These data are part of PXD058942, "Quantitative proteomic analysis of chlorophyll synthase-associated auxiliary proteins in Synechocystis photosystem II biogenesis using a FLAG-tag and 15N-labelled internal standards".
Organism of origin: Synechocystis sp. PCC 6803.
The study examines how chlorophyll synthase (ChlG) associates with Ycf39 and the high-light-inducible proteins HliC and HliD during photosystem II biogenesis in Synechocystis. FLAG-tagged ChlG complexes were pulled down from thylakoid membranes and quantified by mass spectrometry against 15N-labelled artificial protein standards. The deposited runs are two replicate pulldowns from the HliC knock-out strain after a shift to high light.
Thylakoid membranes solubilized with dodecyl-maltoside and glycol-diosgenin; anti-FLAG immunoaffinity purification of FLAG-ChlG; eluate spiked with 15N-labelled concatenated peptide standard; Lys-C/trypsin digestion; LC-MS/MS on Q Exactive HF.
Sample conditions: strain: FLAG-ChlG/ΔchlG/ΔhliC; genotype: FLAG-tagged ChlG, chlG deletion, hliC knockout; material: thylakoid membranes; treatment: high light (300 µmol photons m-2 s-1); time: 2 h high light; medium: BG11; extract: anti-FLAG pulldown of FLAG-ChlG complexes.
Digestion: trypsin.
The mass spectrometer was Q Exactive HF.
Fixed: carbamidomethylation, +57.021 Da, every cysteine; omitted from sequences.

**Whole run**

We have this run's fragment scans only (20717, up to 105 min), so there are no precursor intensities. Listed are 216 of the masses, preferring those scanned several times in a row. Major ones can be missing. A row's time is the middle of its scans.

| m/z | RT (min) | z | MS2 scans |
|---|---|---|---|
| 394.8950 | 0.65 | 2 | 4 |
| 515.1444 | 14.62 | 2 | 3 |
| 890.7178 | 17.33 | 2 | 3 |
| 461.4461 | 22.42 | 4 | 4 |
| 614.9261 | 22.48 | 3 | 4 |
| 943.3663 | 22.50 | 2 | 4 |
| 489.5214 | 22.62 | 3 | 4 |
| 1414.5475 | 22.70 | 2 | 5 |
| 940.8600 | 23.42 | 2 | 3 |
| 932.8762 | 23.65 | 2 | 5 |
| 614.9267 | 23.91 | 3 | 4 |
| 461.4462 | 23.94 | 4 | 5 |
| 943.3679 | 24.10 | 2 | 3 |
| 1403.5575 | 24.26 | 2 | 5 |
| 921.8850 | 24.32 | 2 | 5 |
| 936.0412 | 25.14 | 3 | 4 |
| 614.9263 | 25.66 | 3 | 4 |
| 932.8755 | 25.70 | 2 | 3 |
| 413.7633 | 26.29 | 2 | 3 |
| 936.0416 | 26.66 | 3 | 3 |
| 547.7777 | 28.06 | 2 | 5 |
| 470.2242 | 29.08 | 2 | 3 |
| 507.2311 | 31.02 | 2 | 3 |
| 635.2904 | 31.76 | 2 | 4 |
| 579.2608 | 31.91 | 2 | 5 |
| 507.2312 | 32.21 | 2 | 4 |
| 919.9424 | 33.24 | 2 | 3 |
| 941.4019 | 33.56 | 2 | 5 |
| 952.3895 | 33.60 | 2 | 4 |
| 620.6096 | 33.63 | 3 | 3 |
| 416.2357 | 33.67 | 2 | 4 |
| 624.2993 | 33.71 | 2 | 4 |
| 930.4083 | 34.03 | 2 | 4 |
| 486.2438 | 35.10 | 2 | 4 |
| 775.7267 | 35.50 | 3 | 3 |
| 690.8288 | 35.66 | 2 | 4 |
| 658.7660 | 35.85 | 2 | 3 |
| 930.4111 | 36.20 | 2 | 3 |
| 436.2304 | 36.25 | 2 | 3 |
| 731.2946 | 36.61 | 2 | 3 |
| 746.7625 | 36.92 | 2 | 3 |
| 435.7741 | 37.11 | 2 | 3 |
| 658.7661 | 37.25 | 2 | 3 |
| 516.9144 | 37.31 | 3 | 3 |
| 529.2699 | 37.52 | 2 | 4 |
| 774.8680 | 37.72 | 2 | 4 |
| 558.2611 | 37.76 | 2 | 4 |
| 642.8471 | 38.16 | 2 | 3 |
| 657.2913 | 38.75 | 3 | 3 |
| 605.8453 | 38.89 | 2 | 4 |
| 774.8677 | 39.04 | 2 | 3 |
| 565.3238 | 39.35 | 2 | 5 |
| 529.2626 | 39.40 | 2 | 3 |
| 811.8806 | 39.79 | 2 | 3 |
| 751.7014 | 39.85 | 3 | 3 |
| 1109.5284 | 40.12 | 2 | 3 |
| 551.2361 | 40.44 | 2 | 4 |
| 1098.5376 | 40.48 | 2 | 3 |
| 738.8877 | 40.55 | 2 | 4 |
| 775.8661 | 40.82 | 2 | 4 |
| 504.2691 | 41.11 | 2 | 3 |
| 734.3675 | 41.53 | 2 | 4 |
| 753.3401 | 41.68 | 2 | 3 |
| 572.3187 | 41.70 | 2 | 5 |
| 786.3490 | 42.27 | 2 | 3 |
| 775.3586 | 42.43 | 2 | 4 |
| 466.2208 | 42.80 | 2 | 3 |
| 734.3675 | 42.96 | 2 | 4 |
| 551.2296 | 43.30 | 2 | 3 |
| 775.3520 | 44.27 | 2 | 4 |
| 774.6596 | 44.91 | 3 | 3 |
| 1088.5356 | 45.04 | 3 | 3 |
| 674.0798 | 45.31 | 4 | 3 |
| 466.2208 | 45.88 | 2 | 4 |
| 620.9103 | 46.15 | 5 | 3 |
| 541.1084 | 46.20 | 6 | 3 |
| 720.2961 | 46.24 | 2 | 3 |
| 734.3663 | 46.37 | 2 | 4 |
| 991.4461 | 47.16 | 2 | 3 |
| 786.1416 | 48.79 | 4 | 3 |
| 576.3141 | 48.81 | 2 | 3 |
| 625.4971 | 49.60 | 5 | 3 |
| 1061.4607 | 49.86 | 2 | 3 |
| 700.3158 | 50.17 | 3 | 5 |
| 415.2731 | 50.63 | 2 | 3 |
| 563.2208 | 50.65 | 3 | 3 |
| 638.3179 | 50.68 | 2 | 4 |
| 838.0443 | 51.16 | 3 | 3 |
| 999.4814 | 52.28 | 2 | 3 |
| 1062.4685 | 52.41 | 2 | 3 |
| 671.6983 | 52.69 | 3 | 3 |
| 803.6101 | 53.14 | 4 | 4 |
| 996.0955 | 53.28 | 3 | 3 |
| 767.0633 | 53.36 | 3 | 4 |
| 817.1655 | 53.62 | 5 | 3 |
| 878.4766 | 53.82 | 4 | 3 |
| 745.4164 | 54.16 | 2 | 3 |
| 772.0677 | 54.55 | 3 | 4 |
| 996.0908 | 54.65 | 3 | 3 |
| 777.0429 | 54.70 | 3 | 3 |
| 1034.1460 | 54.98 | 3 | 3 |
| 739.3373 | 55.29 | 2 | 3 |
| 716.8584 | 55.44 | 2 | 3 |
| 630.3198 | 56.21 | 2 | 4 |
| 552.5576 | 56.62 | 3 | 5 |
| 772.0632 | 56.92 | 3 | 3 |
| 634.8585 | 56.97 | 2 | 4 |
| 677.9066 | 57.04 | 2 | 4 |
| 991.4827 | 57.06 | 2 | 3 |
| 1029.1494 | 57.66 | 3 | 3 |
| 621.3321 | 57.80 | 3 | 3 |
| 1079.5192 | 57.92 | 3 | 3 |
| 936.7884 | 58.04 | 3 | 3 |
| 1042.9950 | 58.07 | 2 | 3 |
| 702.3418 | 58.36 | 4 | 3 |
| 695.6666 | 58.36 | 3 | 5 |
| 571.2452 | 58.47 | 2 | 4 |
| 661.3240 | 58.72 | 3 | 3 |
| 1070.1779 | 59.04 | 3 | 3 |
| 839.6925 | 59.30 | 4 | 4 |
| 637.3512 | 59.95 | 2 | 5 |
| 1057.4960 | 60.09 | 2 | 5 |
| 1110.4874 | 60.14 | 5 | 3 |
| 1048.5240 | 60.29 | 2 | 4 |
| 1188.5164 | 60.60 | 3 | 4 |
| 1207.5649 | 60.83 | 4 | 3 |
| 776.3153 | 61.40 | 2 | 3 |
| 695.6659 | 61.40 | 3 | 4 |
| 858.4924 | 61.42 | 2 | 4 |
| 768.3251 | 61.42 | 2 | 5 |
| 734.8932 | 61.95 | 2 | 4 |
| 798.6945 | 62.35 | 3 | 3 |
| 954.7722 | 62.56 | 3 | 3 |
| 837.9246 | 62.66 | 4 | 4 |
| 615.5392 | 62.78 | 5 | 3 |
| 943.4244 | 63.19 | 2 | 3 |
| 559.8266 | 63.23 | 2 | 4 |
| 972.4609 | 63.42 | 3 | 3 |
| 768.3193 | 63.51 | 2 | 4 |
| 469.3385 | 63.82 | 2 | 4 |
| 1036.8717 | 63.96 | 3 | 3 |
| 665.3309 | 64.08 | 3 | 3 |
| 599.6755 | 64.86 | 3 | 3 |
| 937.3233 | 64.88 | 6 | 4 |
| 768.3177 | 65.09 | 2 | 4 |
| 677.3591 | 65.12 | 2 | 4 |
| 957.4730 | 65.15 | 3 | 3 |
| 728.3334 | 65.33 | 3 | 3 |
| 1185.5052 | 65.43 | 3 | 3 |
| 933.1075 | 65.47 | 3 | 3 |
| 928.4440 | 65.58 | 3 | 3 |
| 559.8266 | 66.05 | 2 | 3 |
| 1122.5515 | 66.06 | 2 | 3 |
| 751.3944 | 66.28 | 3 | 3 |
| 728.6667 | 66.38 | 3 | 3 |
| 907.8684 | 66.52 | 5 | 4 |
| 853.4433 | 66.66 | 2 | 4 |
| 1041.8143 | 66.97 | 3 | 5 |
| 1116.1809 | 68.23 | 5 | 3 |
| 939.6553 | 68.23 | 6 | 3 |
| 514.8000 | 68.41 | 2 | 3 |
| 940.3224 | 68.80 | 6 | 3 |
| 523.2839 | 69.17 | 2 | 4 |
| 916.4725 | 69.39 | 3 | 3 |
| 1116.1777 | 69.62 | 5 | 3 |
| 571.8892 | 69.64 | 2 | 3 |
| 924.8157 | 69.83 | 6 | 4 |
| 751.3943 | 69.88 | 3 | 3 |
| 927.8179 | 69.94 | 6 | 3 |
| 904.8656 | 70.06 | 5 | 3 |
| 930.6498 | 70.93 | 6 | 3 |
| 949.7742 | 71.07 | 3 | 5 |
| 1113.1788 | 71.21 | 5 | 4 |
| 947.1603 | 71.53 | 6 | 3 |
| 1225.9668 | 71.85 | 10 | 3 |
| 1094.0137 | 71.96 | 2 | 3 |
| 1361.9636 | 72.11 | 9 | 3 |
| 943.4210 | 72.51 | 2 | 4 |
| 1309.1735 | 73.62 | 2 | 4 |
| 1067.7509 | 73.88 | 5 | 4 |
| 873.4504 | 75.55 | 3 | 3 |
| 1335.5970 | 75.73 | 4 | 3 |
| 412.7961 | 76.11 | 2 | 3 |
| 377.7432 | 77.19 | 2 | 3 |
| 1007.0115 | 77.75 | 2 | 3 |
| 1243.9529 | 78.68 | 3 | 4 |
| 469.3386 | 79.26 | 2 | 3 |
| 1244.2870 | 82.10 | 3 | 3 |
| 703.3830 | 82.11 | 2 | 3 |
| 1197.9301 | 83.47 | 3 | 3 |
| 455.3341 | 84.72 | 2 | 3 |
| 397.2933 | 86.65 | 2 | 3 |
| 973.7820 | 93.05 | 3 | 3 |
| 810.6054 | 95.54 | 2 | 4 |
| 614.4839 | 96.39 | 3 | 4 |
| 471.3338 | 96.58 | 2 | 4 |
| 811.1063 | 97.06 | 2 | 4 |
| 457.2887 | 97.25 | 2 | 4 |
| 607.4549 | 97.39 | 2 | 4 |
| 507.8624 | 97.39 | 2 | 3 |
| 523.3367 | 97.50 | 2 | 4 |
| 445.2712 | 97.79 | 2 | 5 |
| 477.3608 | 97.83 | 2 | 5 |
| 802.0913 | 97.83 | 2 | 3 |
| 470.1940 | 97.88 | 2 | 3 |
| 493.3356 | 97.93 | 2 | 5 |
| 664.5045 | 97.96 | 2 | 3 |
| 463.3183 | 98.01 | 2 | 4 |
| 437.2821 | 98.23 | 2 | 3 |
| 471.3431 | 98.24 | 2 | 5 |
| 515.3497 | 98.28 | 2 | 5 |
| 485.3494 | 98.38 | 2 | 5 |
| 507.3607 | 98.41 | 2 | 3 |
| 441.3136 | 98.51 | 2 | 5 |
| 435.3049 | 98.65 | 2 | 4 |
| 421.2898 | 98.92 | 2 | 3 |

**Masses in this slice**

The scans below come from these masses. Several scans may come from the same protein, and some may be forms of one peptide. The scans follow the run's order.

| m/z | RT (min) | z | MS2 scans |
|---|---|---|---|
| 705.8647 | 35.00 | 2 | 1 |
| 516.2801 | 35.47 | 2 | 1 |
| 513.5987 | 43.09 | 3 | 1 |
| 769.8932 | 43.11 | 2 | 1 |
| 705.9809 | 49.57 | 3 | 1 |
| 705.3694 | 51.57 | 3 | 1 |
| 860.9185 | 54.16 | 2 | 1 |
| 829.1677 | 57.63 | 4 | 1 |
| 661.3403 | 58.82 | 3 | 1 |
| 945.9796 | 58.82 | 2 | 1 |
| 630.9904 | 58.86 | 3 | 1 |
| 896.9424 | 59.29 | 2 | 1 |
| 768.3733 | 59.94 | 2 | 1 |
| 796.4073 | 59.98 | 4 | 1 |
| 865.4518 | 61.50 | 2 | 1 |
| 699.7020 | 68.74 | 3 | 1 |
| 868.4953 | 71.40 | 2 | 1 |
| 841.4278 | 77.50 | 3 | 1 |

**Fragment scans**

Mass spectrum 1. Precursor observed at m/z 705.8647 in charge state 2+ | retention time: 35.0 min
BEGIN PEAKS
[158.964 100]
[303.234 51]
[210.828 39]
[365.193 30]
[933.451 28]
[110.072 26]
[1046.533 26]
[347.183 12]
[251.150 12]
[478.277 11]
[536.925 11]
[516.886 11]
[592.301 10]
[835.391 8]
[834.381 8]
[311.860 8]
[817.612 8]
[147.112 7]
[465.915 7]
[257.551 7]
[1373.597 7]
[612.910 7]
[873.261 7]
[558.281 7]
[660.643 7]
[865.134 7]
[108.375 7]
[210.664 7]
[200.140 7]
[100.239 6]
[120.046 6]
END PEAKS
Peak identities: 147.11 -> y1, 834.38 -> y7, 933.45 -> y8, 1046.53 -> y9, 592.30 -> y10^2, 365.19 -> b3, 478.28 -> b4, 347.18 -> b3-H2O, 200.14 -> a2, 110.07 -> imm. H, 835.39 -> y7 M+1
Call: NLHLVVDQTEDK (confidence 0.90)
From: Slr0909 protein (slr0909, Q55375)

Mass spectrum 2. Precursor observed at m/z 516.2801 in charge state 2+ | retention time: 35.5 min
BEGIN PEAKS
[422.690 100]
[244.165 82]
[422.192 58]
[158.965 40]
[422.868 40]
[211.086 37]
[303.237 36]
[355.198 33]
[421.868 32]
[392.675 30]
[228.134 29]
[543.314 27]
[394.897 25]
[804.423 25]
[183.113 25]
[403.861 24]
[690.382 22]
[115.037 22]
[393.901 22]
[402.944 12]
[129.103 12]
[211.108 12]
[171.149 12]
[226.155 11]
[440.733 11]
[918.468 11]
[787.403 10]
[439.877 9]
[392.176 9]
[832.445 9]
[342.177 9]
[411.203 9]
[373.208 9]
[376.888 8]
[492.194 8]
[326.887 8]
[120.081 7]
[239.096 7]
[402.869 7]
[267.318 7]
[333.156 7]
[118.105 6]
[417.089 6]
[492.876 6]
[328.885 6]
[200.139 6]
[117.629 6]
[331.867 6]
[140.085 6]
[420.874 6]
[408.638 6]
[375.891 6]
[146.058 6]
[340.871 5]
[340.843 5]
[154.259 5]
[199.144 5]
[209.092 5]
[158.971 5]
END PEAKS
Peak identities: 244.17 -> y2, 373.21 -> y3, 543.31 -> y5, 690.38 -> y6, 804.42 -> y7, 918.47 -> y8, 228.13 -> b2, 342.18 -> b3, 129.10 -> y1-H2O, 226.16 -> y2-H2O, 355.20 -> y3-H2O, 787.40 -> y7-NH3, 211.11 -> b2-NH3, 200.14 -> a2, 333.16 -> int. NFA, 120.08 -> imm. F
Call: LNNFAVEPK (confidence 0.99)
From: Photosystem II assembly protein Psb34 (psb34, P74067)

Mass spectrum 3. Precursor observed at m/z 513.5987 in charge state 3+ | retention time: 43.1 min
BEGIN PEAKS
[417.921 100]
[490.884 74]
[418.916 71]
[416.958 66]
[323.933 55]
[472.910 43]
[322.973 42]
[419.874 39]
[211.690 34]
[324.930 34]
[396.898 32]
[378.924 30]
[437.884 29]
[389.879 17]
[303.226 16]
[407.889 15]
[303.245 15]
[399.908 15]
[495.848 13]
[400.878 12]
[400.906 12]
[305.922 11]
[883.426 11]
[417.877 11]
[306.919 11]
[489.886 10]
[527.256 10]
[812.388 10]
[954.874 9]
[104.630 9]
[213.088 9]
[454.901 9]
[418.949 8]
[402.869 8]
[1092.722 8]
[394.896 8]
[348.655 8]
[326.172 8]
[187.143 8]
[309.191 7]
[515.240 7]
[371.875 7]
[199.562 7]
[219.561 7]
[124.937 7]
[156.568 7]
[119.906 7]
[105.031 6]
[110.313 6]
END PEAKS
Peak identities: 527.26 -> y4, 812.39 -> y7, 883.43 -> y8, 213.09 -> b2-H2O, 326.17 -> b3-H2O
Call: ETLAQIAADVHDQK (confidence 0.60)
From: Slr0909 protein (slr0909, Q55375), if the peptide is right

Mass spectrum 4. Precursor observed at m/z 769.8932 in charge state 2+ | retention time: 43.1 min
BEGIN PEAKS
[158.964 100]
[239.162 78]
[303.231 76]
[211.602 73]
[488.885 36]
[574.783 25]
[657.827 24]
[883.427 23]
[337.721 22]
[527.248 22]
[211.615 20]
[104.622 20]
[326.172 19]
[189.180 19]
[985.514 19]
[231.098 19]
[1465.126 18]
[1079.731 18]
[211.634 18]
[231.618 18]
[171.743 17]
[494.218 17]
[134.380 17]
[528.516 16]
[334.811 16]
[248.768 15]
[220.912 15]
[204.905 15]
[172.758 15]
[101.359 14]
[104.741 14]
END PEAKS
Peak identities: 527.25 -> y4, 883.43 -> y8, 231.10 -> b2, 326.17 -> b3-H2O
Call: ETLAQIAADVHDQK (confidence 0.60)
From: Slr0909 protein (slr0909, Q55375), if the peptide is right

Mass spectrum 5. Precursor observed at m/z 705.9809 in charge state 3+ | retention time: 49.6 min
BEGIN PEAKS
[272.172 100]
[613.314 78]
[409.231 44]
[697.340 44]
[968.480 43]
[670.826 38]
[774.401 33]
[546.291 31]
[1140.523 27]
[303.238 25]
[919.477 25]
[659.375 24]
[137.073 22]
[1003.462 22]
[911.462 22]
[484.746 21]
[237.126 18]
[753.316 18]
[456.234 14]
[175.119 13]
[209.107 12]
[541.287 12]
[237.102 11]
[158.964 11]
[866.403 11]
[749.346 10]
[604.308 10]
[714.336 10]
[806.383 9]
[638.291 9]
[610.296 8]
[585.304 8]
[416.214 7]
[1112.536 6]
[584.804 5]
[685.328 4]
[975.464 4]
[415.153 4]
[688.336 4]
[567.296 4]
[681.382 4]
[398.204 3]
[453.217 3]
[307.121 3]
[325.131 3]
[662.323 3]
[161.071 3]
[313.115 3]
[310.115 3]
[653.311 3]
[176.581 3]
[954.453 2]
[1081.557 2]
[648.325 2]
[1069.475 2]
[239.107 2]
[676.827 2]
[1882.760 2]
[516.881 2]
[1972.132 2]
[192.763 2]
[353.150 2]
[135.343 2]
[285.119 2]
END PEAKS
Peak identities: nothing assigned
Call: no reliable match

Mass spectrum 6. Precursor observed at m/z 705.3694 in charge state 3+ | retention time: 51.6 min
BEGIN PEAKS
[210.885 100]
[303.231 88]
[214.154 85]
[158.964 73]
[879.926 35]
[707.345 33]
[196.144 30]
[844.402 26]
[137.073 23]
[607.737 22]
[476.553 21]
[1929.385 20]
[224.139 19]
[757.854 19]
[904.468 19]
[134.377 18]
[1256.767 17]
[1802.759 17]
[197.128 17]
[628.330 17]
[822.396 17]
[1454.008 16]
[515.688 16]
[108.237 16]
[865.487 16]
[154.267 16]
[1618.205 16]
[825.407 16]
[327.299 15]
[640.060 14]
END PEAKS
Peak identities: 707.35 -> y5, 844.40 -> y6, 628.33 -> y10^2, 879.93 -> y14^2, 224.14 -> b2-H2O, 214.15 -> a2
Call: QIIVEQM(ox)INAIHQEFQR with an M+1 precursor (confidence 0.85)
From: Slr0909 protein (slr0909, Q55375)

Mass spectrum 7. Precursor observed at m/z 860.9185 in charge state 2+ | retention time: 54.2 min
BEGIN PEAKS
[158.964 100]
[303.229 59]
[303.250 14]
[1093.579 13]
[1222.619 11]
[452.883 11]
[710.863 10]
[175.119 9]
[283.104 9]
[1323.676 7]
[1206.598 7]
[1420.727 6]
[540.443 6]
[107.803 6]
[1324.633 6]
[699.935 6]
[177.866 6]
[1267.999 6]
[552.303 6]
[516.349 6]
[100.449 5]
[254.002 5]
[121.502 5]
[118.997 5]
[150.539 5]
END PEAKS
Peak identities: 552.30 -> y4, 1093.58 -> y9, 1222.62 -> y10, 1323.68 -> y11, 1420.73 -> y12, 710.86 -> y12^2, 283.10 -> b3-H2O
Call: EGNPTEEEALVELYK (confidence 0.90)
From: DNA-directed RNA polymerase subunit beta (rpoB, P77965)

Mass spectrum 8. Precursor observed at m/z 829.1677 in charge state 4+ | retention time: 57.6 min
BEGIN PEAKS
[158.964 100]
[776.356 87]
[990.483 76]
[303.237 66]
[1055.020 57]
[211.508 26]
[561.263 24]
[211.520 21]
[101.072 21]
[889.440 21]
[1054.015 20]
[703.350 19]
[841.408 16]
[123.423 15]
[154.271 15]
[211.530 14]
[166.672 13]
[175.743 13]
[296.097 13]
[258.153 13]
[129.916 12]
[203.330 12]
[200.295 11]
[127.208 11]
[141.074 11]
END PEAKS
Peak identities: 561.26 -> y5, 776.36 -> y7, 889.44 -> y8, 990.48 -> y9, 1054.02 -> b18^2, 101.07 -> imm. Q
Call: FPEQHYGEIVQHITLGEQLTTLSQAEADR with an M+3 precursor (confidence 0.60)
From: Slr1724 protein (slr1724, P73856), if the peptide is right

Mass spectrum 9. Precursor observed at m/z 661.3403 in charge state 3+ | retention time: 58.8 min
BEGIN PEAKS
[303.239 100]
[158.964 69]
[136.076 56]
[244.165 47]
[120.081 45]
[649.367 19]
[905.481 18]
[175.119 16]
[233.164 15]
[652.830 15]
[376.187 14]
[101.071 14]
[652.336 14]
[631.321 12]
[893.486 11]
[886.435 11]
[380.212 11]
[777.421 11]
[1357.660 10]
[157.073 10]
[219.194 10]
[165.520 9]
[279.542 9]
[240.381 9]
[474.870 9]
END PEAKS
Peak identities: 175.12 -> y1, 649.37 -> y5, 777.42 -> y6, 905.48 -> y7, 376.19 -> b3, 380.21 -> y6-H2O^2, 233.16 -> a2, 101.07 -> imm. Q, 120.08 -> imm. F
Call: FLDLQENSQQQDVFLR with an M+2 precursor (confidence 0.85)
From: Slr0909 protein (slr0909, Q55375)

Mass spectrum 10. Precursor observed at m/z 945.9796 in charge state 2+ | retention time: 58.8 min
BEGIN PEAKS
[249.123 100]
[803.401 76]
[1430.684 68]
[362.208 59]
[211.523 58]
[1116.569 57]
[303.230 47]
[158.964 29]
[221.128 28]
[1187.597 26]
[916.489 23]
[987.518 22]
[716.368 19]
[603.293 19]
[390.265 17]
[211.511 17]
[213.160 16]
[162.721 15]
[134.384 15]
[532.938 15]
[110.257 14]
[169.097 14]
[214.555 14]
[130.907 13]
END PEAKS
Peak identities: 603.29 -> y5, 716.37 -> y6, 803.40 -> y7, 916.49 -> y8, 987.52 -> y9, 1116.57 -> y10, 1187.60 -> y11, 1430.68 -> y13, 249.12 -> b2, 362.21 -> b3, 221.13 -> a2, 213.16 -> int. LV
Call: TFLVDQAEAISLANENR (confidence 0.99)
From: Sll1390 protein (sll1390, P74145)

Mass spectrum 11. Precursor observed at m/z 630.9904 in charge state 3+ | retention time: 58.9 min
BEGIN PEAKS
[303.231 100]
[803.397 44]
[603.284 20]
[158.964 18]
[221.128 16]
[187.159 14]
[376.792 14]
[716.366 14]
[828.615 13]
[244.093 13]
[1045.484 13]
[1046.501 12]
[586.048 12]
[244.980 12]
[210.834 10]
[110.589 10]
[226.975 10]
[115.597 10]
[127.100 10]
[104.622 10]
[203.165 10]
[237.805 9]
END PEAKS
Same neutral mass as scan 10, in a different charge state and at about the same time. Shared peaks include that scan's y5, y6 and y7.
Peak identities: 603.28 -> y5, 716.37 -> y6, 803.40 -> y7, 221.13 -> a2
Call: TFLVDQAEAISLANENR (confidence 0.60)
From: Sll1390 protein (sll1390, P74145), if the peptide is right

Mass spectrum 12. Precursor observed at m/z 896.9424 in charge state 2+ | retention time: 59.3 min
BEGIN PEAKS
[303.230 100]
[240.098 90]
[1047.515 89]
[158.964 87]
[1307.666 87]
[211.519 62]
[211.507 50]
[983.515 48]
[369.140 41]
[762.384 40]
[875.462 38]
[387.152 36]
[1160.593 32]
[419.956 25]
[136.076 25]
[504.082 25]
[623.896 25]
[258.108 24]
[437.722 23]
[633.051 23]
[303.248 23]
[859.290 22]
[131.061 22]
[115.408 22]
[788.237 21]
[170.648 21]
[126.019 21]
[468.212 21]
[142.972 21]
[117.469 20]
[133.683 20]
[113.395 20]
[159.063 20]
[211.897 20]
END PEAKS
Peak identities: 762.38 -> y6, 875.46 -> y7, 1047.52 -> y9, 1160.59 -> y10, 1307.67 -> y11, 258.11 -> b2, 387.15 -> b3, 983.52 -> y9-CH4SO, 240.10 -> b2-H2O, 369.14 -> b3-H2O, 468.21 -> b4-H2O
Call: EQEVFIGDLPLM(ox)TER (confidence 0.99)
From: DNA-directed RNA polymerase subunit beta (rpoB, P77965)

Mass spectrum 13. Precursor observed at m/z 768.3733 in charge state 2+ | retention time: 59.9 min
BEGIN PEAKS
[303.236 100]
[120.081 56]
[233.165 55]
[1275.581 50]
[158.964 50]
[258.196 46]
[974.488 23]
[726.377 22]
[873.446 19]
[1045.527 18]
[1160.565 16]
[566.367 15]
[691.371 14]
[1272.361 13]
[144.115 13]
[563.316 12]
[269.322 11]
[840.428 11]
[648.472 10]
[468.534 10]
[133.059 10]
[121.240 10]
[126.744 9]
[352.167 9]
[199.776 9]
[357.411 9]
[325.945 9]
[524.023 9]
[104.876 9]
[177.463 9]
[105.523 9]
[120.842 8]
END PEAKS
Peak identities: 563.32 -> y5, 726.38 -> y6, 873.45 -> y7, 974.49 -> y8, 1045.53 -> y9, 1160.57 -> y10, 1275.58 -> y11, 233.17 -> a2, 120.08 -> imm. F
Call: IFDDATFYSSLTR (confidence 0.99)
From: Slr0909 protein (slr0909, Q55375)

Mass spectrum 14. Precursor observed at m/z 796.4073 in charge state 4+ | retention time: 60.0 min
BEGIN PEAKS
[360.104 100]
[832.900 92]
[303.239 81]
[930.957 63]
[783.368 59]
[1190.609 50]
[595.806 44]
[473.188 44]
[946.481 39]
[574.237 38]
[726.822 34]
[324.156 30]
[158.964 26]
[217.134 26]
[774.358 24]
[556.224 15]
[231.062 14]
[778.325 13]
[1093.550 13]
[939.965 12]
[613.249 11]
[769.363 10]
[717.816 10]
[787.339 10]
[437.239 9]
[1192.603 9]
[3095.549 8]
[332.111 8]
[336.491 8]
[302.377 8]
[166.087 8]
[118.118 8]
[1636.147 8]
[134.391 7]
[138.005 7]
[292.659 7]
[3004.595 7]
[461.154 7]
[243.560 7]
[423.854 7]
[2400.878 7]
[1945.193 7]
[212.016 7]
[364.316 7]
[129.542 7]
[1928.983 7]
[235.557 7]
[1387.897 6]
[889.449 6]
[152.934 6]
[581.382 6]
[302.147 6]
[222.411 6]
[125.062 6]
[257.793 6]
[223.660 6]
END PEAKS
Peak identities: 889.45 -> y8, 946.48 -> y9, 1093.55 -> y10, 1190.61 -> y11, 595.81 -> y11^2, 726.82 -> b13^2, 783.37 -> b14^2, 832.90 -> b15^2, 939.97 -> b17^2, 717.82 -> b13-H2O^2, 774.36 -> b14-H2O^2, 930.96 -> b17-H2O^2
Call: DLNGHTDRPSEETLVITIPFGSGQELVEK with an M+1 precursor (confidence 0.90)
From: Slr1724 protein (slr1724, P73856)

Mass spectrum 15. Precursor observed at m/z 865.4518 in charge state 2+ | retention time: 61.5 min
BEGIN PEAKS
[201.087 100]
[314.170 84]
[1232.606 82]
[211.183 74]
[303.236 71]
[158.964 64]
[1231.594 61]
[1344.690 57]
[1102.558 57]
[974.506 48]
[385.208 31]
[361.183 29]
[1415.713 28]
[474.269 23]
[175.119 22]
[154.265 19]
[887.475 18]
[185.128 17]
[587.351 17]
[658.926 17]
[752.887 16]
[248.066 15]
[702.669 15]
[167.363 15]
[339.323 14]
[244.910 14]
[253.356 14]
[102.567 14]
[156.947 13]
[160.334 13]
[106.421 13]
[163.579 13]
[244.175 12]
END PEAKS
Peak identities: 175.12 -> y1, 361.18 -> y3, 474.27 -> y4, 587.35 -> y5, 887.48 -> y7, 974.51 -> y8, 1102.56 -> y9, 1344.69 -> y11, 201.09 -> b2, 314.17 -> b3, 385.21 -> b4, 185.13 -> int. LA
Call: AELALEQSNWLLADR with an M+1 precursor (confidence 0.99)
From: Slr1724 protein (slr1724, P73856)

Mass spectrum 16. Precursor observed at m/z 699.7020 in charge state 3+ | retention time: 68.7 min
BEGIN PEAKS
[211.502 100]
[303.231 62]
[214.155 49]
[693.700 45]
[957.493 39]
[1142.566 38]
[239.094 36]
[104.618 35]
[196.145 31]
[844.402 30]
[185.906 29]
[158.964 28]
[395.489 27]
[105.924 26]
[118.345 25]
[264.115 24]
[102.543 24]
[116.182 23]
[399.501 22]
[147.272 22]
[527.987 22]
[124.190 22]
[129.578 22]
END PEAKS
Peak identities: 844.40 -> y6, 957.49 -> y7, 1142.57 -> y9, 214.16 -> a2, 693.70 -> precursor-H2O^3
Call: QIIVEQMINAIHQEFQR (confidence 0.60)
From: Slr0909 protein (slr0909, Q55375), if the peptide is right

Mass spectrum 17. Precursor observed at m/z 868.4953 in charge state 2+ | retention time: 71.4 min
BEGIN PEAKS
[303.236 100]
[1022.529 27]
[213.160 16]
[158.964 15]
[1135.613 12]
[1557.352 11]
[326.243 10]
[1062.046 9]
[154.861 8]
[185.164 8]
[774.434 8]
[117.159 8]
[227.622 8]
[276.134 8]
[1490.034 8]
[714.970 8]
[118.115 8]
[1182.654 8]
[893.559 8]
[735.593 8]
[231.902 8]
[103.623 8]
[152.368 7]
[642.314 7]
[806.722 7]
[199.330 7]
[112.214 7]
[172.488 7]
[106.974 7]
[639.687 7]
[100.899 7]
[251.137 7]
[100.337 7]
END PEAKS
Peak identities: 1022.53 -> y10, 1135.61 -> y11, 213.16 -> b2, 326.24 -> b3, 185.16 -> a2
Call: VLLFQLSGPM(ox)IFGVAK (confidence 0.90)
From: Bicarbonate transporter BicA (bicA, Q55415)

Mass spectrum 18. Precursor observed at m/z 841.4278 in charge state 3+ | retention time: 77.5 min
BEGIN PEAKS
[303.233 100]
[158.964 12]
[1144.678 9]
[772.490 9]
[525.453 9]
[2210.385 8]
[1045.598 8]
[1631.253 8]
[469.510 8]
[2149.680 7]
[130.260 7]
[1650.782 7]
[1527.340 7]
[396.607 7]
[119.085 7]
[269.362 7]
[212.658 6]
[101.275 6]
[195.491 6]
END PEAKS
Peak identities: 772.49 -> y8, 1045.60 -> y10, 1144.68 -> y11
Call: EETETDLFGEQVVLCGGLTALIK (confidence 0.60)
From: Ketol-acid reductoisomerase (NADP(+)) (ilvC, P29107), if the peptide is right

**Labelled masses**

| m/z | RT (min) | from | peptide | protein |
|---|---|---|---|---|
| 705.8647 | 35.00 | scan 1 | NLHLVVDQTEDK | Slr0909 protein (Q55375) |
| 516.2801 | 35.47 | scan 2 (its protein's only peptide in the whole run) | LNNFAVEPK | psb34 (rests on one peptide) |
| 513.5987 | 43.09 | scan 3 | ETLAQIAADVHDQK (uncertain) | Slr0909 protein (Q55375), if the peptide is right |
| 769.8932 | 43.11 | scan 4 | ETLAQIAADVHDQK (uncertain) | Slr0909 protein (Q55375), if the peptide is right |
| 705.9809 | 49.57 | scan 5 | unlabelled | - |
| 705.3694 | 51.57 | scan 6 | QIIVEQM(ox)INAIHQEFQR with an M+1 precursor | Slr0909 protein (Q55375) |
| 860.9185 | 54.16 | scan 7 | EGNPTEEEALVELYK | rpoB |
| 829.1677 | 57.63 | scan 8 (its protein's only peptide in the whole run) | FPEQHYGEIVQHITLGEQLTTLSQAEADR with an M+3 precursor (uncertain) | Slr1724 protein (P73856), if the peptide is right (rests on one peptide) |
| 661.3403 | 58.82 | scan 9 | FLDLQENSQQQDVFLR with an M+2 precursor | Slr0909 protein (Q55375) |
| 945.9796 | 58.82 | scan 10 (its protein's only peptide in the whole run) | TFLVDQAEAISLANENR | Sll1390 protein (P74145) (rests on one peptide) |
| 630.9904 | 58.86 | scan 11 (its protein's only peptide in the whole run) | TFLVDQAEAISLANENR (uncertain) | Sll1390 protein (P74145), if the peptide is right (rests on one peptide) |
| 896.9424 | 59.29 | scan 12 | EQEVFIGDLPLM(ox)TER | rpoB |
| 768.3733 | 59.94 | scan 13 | IFDDATFYSSLTR | Slr0909 protein (Q55375) |
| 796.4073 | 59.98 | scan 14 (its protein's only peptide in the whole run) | DLNGHTDRPSEETLVITIPFGSGQELVEK with an M+1 precursor | Slr1724 protein (P73856) (rests on one peptide) |
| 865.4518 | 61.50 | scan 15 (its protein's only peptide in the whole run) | AELALEQSNWLLADR with an M+1 precursor | Slr1724 protein (P73856) (rests on one peptide) |
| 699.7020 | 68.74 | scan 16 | QIIVEQMINAIHQEFQR (uncertain) | Slr0909 protein (Q55375), if the peptide is right |
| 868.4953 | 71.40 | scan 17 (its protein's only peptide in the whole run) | VLLFQLSGPM(ox)IFGVAK | bicA (rests on one peptide) |
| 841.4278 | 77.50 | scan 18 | EETETDLFGEQVVLCGGLTALIK (uncertain) | ilvC, if the peptide is right |

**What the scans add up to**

- Scans 1, 6, 9 and 13: 4 peptides of Slr0909 protein (slr0909, Q55375). These scans cover residues 90-106, 158-173 and 276-300 of its 450 residues. Scans 3, 4 and 16 may belong here too.
- Scans 7 and 12: 2 peptides of DNA-directed RNA polymerase subunit beta (rpoB, P77965). These scans cover residues 93-107 and 208-222 of its 1102 residues.
- Scans 14 and 15: 2 peptides of Slr1724 protein (slr1724, P73856). These scans cover residues 82-110 and 138-152 of its 264 residues. Scan 8 may belong here too.